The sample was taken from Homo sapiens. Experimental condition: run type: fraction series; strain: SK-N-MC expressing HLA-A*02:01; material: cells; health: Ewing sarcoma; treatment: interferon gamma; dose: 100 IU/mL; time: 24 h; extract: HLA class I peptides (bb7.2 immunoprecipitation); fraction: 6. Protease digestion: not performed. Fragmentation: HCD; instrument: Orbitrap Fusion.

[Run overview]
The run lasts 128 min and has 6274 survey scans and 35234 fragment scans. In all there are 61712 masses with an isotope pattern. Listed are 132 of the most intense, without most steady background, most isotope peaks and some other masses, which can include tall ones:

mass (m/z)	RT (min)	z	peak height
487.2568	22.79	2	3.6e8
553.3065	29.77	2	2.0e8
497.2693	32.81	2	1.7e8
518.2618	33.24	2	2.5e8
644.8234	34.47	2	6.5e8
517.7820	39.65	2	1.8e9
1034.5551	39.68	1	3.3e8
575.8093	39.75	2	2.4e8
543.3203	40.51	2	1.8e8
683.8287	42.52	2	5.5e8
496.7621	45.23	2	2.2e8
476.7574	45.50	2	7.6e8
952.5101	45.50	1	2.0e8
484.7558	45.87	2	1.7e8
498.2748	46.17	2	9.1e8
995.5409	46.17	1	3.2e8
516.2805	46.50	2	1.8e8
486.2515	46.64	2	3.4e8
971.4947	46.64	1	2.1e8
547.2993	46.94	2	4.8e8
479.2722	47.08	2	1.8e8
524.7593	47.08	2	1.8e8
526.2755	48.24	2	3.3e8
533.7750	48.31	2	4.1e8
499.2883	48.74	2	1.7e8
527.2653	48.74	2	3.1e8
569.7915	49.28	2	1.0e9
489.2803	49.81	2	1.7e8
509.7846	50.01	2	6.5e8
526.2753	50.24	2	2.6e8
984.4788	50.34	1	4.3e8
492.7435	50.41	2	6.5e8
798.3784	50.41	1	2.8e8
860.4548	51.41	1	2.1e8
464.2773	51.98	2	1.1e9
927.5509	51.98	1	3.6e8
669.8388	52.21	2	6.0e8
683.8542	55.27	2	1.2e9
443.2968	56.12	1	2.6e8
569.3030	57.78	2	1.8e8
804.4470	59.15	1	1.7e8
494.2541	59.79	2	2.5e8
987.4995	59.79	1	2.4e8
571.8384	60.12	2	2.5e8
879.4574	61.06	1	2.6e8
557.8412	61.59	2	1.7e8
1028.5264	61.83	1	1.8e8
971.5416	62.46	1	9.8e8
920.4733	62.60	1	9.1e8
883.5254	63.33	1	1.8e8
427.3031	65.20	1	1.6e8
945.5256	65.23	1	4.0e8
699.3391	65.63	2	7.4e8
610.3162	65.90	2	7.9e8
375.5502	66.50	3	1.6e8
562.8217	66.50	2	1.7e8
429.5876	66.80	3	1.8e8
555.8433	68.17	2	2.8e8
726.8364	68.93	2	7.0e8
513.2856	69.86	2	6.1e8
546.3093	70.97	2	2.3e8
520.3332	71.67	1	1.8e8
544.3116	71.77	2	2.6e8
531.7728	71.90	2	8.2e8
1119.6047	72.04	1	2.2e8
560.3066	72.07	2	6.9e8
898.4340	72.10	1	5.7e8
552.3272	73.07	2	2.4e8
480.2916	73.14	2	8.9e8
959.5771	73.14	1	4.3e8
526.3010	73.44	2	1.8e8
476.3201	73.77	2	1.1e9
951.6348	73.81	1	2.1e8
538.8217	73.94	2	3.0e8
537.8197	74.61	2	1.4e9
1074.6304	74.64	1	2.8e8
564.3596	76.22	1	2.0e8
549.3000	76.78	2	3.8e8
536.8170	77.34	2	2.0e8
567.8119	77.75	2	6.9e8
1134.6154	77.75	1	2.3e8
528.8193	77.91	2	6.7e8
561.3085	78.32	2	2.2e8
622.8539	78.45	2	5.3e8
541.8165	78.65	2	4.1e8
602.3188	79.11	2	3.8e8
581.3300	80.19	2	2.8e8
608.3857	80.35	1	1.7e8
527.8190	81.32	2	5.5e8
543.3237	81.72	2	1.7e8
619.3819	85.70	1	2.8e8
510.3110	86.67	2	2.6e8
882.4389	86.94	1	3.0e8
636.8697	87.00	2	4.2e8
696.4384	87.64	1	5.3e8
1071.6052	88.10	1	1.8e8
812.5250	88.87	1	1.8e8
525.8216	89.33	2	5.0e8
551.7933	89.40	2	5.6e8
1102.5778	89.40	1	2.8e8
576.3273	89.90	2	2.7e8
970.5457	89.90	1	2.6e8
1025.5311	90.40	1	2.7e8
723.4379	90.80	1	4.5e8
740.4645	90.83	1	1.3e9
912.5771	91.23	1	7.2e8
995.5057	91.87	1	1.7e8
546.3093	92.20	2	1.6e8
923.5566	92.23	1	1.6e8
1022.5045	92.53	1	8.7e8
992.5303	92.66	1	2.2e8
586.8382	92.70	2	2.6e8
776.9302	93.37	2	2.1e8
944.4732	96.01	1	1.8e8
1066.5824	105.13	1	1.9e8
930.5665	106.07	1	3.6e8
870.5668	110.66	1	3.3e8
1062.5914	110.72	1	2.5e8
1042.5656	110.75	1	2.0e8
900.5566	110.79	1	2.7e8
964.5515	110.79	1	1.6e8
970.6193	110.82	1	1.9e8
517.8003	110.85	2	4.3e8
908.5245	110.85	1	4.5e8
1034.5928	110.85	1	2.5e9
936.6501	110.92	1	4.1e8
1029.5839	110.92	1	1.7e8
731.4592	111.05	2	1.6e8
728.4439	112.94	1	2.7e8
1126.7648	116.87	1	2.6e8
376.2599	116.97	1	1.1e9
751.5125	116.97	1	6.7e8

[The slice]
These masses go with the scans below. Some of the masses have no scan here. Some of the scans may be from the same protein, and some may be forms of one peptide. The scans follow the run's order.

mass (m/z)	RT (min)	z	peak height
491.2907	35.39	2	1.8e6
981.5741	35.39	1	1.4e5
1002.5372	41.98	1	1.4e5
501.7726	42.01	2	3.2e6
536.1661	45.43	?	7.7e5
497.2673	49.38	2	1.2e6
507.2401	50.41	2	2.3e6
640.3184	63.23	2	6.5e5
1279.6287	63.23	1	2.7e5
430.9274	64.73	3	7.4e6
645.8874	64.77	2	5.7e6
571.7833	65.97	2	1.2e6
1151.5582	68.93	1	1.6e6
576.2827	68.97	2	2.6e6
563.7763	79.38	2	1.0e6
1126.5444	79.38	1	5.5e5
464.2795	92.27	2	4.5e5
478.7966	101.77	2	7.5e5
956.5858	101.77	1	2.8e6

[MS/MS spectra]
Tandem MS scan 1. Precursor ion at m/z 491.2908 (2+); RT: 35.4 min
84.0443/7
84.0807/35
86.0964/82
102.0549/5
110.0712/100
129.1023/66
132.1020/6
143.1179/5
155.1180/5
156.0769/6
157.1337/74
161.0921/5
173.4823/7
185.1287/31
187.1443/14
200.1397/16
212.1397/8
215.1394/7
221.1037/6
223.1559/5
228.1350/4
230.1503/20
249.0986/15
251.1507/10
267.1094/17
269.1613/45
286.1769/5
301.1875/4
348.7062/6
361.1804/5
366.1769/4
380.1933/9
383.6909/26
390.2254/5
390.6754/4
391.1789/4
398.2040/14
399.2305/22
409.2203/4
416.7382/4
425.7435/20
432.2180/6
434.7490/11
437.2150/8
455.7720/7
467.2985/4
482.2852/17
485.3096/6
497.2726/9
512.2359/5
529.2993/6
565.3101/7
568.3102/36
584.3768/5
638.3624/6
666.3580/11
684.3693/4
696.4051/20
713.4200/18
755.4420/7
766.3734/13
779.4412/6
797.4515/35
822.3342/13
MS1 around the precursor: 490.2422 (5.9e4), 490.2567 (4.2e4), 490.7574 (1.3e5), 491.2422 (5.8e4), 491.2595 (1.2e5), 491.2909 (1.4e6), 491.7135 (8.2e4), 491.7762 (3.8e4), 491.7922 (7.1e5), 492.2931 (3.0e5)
Possible identities:
  ALTKAVEHL, probability 99%
Fragment matches: 132.1020: y1 | 269.1613: y2 | 398.2040: y3 | 497.2726: y4 | 568.3102: y5 | 696.4051: y6 | 348.7062: y6^2 | 797.4515: y7 | 399.2305: y7^2 | 455.7720: y8^2 | 185.1287: b2 | 286.1769: b3 | 485.3096: b5 | 584.3768: b6 | 713.4200: b7 | 425.7435: b8^2 | 251.1507: y2-H2O | 380.1933: y3-H2O | 779.4412: y7-H2O | 390.2254: y7-H2O^2 | 467.2985: b5-H2O | 416.7382: b8-H2O^2 | 157.1337: a2 | 482.2852: precursor-H2O^2 | 187.1443: internal LT-CO | 200.1397: internal KA | 212.1397: internal TK-H2O | 215.1394: internal LT | 230.1503: internal TK | 249.0986: internal EH-H2O | 267.1094: internal EH | 301.1875: internal TKA | 366.1769: internal VEH | 437.2150: internal AVEH | 84.0443: E-H2O immonium | 84.0807: K-NH3 immonium | 86.0964: L/I immonium | 102.0549: E immonium | 110.0712: H immonium

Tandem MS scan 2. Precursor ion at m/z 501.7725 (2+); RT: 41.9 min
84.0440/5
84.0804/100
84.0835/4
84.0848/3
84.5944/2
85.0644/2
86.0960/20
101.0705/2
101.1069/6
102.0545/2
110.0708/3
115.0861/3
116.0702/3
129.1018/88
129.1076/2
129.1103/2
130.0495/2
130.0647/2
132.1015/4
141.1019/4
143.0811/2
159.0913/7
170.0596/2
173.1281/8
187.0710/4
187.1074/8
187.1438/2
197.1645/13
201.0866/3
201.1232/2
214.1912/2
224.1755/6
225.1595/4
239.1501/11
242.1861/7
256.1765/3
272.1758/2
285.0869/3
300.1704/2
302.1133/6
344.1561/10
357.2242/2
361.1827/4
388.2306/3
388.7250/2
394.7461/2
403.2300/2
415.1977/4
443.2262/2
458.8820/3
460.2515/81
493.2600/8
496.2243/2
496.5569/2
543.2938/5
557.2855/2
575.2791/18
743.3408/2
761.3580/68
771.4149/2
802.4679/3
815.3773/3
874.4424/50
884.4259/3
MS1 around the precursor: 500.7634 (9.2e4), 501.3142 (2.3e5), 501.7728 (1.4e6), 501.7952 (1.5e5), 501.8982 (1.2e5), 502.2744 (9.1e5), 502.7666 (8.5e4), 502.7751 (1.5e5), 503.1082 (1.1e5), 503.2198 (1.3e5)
Possible identities:
  KLWDVREG, probability 99%
Fragment matches: 361.1827: y3 | 460.2515: y4 | 575.2791: y5 | 761.3580: y6 | 874.4424: y7 | 242.1861: b2 | 543.2938: b4 | 187.0710: y2-H2O | 344.1561: y3-NH3 | 443.2262: y4-NH3 | 743.3408: y6-H2O | 224.1755: b2-H2O | 225.1595: b2-NH3 | 101.1069: a1 | 214.1912: a2 | 493.2600: precursor-NH3^2 | 256.1765: internal VR | 272.1758: internal LW-CO | 300.1704: internal LW | 302.1133: internal WD | 415.1977: internal LWD | 557.2855: internal WDVR | 84.0440: E-H2O immonium | 84.0804: K-NH3 immonium | 86.0960: L/I immonium | 102.0545: E immonium | 159.0913: W immonium

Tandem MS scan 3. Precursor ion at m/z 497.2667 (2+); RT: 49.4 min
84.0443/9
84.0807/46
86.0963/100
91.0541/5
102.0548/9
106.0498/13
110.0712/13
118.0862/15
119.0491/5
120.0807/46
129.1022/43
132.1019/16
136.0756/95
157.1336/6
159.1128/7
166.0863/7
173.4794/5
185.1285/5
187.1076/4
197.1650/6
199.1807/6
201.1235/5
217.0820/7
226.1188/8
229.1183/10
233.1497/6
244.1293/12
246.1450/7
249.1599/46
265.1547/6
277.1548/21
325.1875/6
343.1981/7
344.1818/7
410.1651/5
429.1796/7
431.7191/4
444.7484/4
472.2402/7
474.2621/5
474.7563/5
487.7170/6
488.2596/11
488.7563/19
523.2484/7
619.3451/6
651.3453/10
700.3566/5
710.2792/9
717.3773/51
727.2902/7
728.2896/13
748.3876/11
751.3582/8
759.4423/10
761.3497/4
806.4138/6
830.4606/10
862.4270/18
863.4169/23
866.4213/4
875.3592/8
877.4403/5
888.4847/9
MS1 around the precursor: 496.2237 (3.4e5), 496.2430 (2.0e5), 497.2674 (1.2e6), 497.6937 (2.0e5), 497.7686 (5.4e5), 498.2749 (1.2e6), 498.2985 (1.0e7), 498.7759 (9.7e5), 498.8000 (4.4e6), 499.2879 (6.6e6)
Possible identities:
  YLDKVENI, probability 95%
Fragment matches: 132.1019: y1 | 246.1450: y2 | 717.3773: y6 | 830.4606: y7 | 277.1548: b2 | 619.3451: b5 | 748.3876: b6 | 862.4270: b7 | 431.7191: b7^2 | 229.1183: y2-NH3 | 700.3566: y6-NH3 | 249.1599: a2 | 488.2596: precursor-H2O^2 | 488.7563: precursor-NH3^2 | 244.1293: internal DK | 343.1981: internal DKV | 472.2402: internal DKVE | 84.0443: E-H2O immonium | 84.0807: K-NH3 immonium | 86.0963: L/I immonium | 102.0548: E immonium | 136.0756: Y immonium

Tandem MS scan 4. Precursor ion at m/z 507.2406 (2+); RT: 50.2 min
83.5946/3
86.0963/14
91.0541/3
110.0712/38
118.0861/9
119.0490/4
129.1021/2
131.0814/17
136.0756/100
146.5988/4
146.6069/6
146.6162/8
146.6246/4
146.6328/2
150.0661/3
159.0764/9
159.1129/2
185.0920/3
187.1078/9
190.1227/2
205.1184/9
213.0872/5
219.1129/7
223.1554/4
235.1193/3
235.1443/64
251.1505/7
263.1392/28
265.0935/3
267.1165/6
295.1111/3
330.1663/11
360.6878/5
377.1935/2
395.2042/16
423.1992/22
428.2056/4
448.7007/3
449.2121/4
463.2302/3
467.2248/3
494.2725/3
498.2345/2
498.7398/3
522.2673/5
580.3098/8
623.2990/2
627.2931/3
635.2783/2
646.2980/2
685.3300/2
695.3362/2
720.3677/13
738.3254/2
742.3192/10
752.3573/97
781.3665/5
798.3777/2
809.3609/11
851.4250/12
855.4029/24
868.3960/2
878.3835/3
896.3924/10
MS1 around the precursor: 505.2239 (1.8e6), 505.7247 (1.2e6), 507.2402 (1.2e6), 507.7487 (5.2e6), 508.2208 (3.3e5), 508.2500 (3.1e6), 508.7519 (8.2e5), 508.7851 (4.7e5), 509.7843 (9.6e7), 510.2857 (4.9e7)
Possible identities:
  SALDRCYSV, probability 99%
Fragment matches: 118.0861: y1 | 205.1184: y2 | 627.2931: y5 | 742.3192: y6 | 855.4029: y7 | 428.2056: y7^2 | 159.0764: b2 | 646.2980: b6 | 809.3609: b7 | 896.3924: b8 | 448.7007: b8^2 | 187.1078: y2-H2O | 263.1392: b5-H2O^2 | 878.3835: b8-H2O | 131.0814: a2 | 781.3665: a7 | 868.3960: a8 | 498.2345: precursor-H2O^2 | 86.0963: L/I immonium | 136.0756: Y immonium

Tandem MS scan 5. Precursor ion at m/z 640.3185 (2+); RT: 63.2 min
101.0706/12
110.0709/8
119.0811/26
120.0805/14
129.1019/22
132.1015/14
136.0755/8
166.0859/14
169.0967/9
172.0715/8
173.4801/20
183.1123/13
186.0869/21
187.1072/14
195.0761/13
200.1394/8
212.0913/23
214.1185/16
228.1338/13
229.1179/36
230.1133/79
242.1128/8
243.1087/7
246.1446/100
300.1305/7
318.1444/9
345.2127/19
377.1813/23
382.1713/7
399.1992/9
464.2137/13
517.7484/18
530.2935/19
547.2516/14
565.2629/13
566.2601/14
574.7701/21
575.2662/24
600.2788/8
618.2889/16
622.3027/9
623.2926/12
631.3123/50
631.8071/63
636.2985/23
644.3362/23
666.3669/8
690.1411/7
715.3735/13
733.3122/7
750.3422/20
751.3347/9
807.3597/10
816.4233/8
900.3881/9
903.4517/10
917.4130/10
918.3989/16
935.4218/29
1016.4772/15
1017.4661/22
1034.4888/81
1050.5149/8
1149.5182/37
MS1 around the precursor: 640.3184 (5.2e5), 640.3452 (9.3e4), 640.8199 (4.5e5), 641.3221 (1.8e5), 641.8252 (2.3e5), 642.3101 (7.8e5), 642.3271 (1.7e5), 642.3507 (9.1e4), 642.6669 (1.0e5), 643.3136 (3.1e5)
Possible identities:
  TQFSTANGQVNL, probability 99%
Fragment matches: 132.1015: y1 | 246.1446: y2 | 345.2127: y3 | 530.2935: y5 | 644.3362: y6 | 715.3735: y7 | 816.4233: y8 | 903.4517: y9 | 1050.5149: y10 | 230.1133: b2 | 377.1813: b3 | 464.2137: b4 | 565.2629: b5 | 636.2985: b6 | 750.3422: b7 | 807.3597: b8 | 935.4218: b9 | 1034.4888: b10 | 228.1338: y2-H2O | 229.1179: y2-NH3 | 547.2516: b5-H2O | 618.2889: b6-H2O | 733.3122: b7-NH3 | 917.4130: b9-H2O | 918.3989: b9-NH3 | 1016.4772: b10-H2O | 1017.4661: b10-NH3 | 631.3123: precursor-H2O^2 | 631.8071: precursor-NH3^2 | 172.0715: internal NG | 186.0869: internal AN | 214.1185: internal VN | 243.1087: internal ANG | 300.1305: internal NGQ | 399.1992: internal NGQV | 101.0706: Q immonium | 120.0805: F immonium

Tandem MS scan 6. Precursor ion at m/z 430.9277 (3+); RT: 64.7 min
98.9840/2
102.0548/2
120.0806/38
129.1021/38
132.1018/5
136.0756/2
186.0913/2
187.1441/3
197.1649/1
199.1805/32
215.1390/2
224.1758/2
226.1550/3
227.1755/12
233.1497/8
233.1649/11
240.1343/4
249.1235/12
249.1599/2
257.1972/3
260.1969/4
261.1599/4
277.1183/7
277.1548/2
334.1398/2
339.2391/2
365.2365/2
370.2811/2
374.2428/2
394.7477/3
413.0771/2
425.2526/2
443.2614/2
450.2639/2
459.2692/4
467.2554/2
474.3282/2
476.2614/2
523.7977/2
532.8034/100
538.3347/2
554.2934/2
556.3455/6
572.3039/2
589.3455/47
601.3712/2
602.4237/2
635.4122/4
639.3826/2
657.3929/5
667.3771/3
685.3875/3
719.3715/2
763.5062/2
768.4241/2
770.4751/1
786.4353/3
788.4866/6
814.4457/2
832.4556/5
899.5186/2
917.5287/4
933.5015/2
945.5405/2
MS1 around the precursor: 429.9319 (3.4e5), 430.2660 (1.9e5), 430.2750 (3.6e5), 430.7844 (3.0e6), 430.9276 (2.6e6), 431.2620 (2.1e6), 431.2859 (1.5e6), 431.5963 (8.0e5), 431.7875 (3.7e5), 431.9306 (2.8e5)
Possible identities:
  LLFEGEKKITI, probability 99%
Fragment matches: 132.1018: y1 | 233.1497: y2 | 474.3282: y4 | 602.4237: y5 | 788.4866: y7 | 394.7477: y7^2 | 917.5287: y8 | 459.2692: y8^2 | 532.8034: y9^2 | 589.3455: y10^2 | 227.1755: b2 | 374.2428: b3 | 945.5405: b8 | 215.1390: y2-H2O | 770.4751: y7-H2O | 899.5186: y8-H2O | 450.2639: y8-H2O^2 | 523.7977: y9-H2O^2 | 199.1805: a2 | 425.2526: precursor-NH3^3 | 233.1649: internal LF-CO | 249.1235: internal FE-CO | 257.1972: internal KK | 261.1599: internal LF | 277.1183: internal FE | 334.1398: internal FEG | 370.2811: internal KKI | 443.2614: internal GEKK | 102.0548: E immonium | 120.0806: F immonium

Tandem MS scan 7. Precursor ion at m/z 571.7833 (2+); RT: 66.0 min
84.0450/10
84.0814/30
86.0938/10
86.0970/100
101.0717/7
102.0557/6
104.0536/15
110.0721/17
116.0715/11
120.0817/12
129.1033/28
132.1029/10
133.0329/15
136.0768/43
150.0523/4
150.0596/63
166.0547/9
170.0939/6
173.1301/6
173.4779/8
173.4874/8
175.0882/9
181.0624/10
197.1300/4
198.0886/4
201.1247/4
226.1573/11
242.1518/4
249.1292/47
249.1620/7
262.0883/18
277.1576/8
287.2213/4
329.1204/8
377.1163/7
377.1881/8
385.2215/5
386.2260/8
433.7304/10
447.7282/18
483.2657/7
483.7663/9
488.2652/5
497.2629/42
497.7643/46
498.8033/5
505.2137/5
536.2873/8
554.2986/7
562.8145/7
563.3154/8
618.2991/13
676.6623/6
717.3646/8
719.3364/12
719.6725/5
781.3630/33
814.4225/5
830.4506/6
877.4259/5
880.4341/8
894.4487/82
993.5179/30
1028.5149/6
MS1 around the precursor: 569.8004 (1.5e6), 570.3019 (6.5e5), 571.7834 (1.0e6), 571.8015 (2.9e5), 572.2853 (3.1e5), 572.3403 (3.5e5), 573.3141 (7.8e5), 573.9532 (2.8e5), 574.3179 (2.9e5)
Possible identities:
  NM[Oxidation]DKIYIVM, probability 99%
Fragment matches: 150.0596: y1 | 249.1292: y2 | 262.0883: b2 | 377.1163: b3 | 505.2137: b4 | 618.2991: b5 | 781.3630: b6 | 894.4487: b7 | 447.7282: b7^2 | 993.5179: b8 | 497.2629: b8^2 | 198.0886: b2-CH4SO | 554.2986: b5-CH4SO | 717.3646: b6-CH4SO | 830.4506: b7-CH4SO | 877.4259: b7-NH3 | 249.1620: internal IY-CO | 277.1576: internal IY | 84.0814: K-NH3 immonium | 86.0970: L/I immonium | 104.0536: M immonium | 136.0768: Y immonium | 497.7643: b8^2 isotope

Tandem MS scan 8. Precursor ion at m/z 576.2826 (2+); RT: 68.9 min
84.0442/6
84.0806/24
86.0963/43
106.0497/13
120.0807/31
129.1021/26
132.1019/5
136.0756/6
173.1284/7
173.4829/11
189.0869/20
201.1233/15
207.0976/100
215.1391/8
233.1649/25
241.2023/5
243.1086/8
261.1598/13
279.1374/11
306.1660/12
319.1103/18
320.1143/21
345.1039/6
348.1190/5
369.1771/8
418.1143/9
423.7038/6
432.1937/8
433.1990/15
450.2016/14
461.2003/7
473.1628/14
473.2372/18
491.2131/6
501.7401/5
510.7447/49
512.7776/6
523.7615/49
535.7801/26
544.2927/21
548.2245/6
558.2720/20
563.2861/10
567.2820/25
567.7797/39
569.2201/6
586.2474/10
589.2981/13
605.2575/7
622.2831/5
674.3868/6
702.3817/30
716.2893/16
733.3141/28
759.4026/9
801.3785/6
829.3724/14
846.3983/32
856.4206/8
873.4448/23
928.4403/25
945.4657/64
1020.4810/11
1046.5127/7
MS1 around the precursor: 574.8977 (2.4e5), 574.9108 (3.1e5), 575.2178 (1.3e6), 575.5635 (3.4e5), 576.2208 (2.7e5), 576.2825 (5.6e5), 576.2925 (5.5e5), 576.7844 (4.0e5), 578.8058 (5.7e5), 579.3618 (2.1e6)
Possible identities:
  FLDDNQIVTS, probability 99%
Fragment matches: 106.0497: y1 | 207.0976: y2 | 306.1660: y3 | 261.1598: b2 | 491.2131: b4 | 605.2575: b5 | 733.3141: b6 | 846.3983: b7 | 945.4657: b8 | 1046.5127: b9 | 189.0869: y2-H2O | 716.2893: b6-NH3 | 829.3724: b7-NH3 | 928.4403: b8-NH3 | 233.1649: a2 | 567.2820: precursor-H2O^2 | 173.1284: internal VT-CO | 201.1233: internal VT | 243.1086: internal NQ | 345.1039: internal DDN | 473.1628: internal DDNQ | 84.0442: Q-NH3 immonium | 86.0963: L/I immonium | 120.0807: F immonium

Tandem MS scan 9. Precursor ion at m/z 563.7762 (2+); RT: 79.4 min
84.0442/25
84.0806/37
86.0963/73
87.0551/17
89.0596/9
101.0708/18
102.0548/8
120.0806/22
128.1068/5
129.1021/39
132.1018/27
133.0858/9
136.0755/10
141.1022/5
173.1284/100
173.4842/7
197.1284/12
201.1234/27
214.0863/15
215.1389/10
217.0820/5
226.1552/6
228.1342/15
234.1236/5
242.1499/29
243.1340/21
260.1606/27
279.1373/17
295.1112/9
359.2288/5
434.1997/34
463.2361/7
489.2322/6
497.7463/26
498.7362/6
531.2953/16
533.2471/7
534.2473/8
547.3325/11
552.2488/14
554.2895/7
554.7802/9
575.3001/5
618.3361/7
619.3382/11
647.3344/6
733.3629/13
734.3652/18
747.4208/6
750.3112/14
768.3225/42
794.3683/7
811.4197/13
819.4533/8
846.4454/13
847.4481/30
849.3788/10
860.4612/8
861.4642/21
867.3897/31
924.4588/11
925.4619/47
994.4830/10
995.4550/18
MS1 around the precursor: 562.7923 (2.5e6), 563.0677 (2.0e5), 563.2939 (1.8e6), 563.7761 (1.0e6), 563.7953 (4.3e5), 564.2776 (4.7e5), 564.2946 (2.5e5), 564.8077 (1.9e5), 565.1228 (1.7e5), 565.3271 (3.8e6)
Possible identities:
  FM[Oxidation]SGLSEVQL, probability 99%
Fragment matches: 132.1018: y1 | 260.1606: y2 | 359.2288: y3 | 575.3001: y5 | 295.1112: b2 | 552.2488: b5 | 768.3225: b7 | 867.3897: b8 | 995.4550: b9 | 242.1499: y2-H2O | 243.1340: y2-NH3 | 750.3112: b7-H2O | 849.3788: b8-H2O | 84.0442: E-H2O immonium | 86.0963: L/I immonium | 101.0708: Q immonium | 102.0548: E immonium | 120.0806: F immonium
Probably mixed in: SLNFRDIM[Oxidation]L [z=2] - 201.1234: b2 | 279.1373: y2 | 618.3361: b5 | 733.3629: b6 | 846.4454: b7 | 924.4588: y7

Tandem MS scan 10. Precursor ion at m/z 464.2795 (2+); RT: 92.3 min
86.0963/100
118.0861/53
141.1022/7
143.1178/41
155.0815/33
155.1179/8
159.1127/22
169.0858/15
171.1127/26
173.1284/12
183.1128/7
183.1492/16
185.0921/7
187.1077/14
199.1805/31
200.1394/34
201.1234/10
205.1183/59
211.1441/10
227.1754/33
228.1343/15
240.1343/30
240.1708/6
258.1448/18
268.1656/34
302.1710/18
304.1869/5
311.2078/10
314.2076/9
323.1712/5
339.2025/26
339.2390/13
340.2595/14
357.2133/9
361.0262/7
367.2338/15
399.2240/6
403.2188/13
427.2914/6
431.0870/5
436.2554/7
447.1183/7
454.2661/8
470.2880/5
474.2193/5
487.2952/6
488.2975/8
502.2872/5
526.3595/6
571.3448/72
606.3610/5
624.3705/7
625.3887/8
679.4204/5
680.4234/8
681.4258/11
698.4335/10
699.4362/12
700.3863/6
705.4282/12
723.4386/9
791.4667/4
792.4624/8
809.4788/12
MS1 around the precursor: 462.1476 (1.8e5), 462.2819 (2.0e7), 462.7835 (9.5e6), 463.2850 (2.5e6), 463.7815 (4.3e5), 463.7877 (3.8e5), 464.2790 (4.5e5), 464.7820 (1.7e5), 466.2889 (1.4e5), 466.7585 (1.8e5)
Possible identities:
  GLSVPGLVSV, probability 99%
Fragment matches: 118.0861: y1 | 205.1183: y2 | 304.1869: y3 | 571.3448: y6 | 171.1127: b2 | 258.1448: b3 | 357.2133: b4 | 454.2661: b5 | 624.3705: b7 | 723.4386: b8 | 187.1077: y2-H2O | 240.1343: b3-H2O | 339.2025: b4-H2O | 436.2554: b5-H2O | 606.3610: b7-H2O | 705.4282: b8-H2O | 792.4624: b9-H2O | 143.1178: a2 | 155.0815: internal PG | 173.1284: internal LS-CO | 183.1128: internal LS-H2O | 201.1234: internal LS | 268.1656: internal PGL | 367.2338: internal VPGL | 86.0963: L/I immonium
Probably mixed in: ILLIGDPSV [z=2] - 227.1754: b2 | 302.1710: y3 | 340.2595: b3 | 474.2193: y5 | 625.3887: b6 | 700.3863: y7 | 809.4788: b8

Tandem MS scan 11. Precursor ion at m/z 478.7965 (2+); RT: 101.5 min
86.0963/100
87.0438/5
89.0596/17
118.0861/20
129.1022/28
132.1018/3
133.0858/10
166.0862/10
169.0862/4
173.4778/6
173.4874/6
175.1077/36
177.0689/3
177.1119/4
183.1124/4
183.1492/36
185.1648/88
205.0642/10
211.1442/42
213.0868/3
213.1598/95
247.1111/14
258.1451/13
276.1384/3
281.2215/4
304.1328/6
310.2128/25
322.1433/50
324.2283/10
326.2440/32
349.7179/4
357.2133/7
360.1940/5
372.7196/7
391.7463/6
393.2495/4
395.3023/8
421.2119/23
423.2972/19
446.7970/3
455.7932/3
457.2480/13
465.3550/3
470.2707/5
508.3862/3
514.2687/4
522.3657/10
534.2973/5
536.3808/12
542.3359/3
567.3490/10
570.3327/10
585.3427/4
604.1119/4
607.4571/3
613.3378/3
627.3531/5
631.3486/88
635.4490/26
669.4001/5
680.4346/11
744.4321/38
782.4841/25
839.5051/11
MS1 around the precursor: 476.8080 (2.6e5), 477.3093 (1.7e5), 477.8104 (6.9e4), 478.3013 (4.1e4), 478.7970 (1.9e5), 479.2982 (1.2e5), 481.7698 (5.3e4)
Possible identities:
  LVLPLVM[Oxidation]GV, probability 99%
Fragment matches: 118.0861: y1 | 175.1077: y2 | 322.1433: y3 | 421.2119: y4 | 534.2973: y5 | 631.3486: y6 | 744.4321: y7 | 213.1598: b2 | 326.2440: b3 | 423.2972: b4 | 536.3808: b5 | 635.4490: b6 | 782.4841: b7 | 839.5051: b8 | 258.1451: y3-CH4SO | 304.1328: y3-H2O | 357.2133: y4-CH4SO | 567.3490: y6-CH4SO | 680.4346: y7-CH4SO | 185.1648: a2 | 395.3023: a4 | 508.3862: a5 | 607.4571: a6 | 446.7970: precursor-CH4SO^2 | 177.0689: internal M[Oxidation]G-CO | 183.1492: internal LP-CO | 205.0642: internal M[Oxidation]G | 211.1442: internal LP | 247.1111: internal VM[Oxidation] | 310.2128: internal VLP | 324.2283: internal LPL | 360.1940: internal LVM[Oxidation] | 457.2480: internal PLVM[Oxidation] | 514.2687: internal PLVM[Oxidation]G | 86.0963: L/I immonium

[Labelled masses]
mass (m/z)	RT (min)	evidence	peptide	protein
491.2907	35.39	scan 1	ALTKAVEHL	HBA of Bos taurus (or a close relative), a contaminant
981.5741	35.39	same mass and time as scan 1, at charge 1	ALTKAVEHL	HBA of Bos taurus (or a close relative), a contaminant
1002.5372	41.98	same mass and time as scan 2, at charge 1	KLWDVREG	GNB1 (or a close relative)
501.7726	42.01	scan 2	KLWDVREG	GNB1 (or a close relative)
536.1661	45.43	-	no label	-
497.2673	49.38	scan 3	YLDKVENI	IFIT1
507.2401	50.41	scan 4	SALDRCYSV	HMGCS1
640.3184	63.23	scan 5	TQFSTANGQVNL	ZNF148
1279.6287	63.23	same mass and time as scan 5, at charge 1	TQFSTANGQVNL	ZNF148
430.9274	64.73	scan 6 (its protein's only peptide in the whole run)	LLFEGEKKITI	POLR2J (rests on one peptide)
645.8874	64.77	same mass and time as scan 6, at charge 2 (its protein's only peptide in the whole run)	LLFEGEKKITI	POLR2J (rests on one peptide)
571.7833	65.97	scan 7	NM[Oxidation]DKIYIVM	CDK11B (or a close relative)
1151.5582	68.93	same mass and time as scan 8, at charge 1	FLDDNQIVTS	GNB1
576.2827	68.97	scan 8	FLDDNQIVTS	GNB1
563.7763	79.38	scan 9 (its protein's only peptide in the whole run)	FM[Oxidation]SGLSEVQL	TDG (rests on one peptide)
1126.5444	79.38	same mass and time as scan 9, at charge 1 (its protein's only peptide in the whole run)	FM[Oxidation]SGLSEVQL	TDG (rests on one peptide)
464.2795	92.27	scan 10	GLSVPGLVSV	PELP1
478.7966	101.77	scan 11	LVLPLVM[Oxidation]GV	PELP1
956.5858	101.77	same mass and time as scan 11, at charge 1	LVLPLVM[Oxidation]GV	PELP1

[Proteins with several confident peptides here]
- Scans 2 and 8: 2 peptides of Guanine nucleotide-binding protein G(I)/G(S)/G(T) subunit beta-1 (GNB1, P62873). These scans cover residues 151-160 and 209-216 of its 340 residues. 1 of the peptides could also come from a close relative.
- Scans 10 and 11: 2 peptides of Proline-, glutamic acid- and leucine-rich protein 1 (PELP1, Q8IZL8). These scans cover residues 551-559 and 710-719 of its 1130 residues.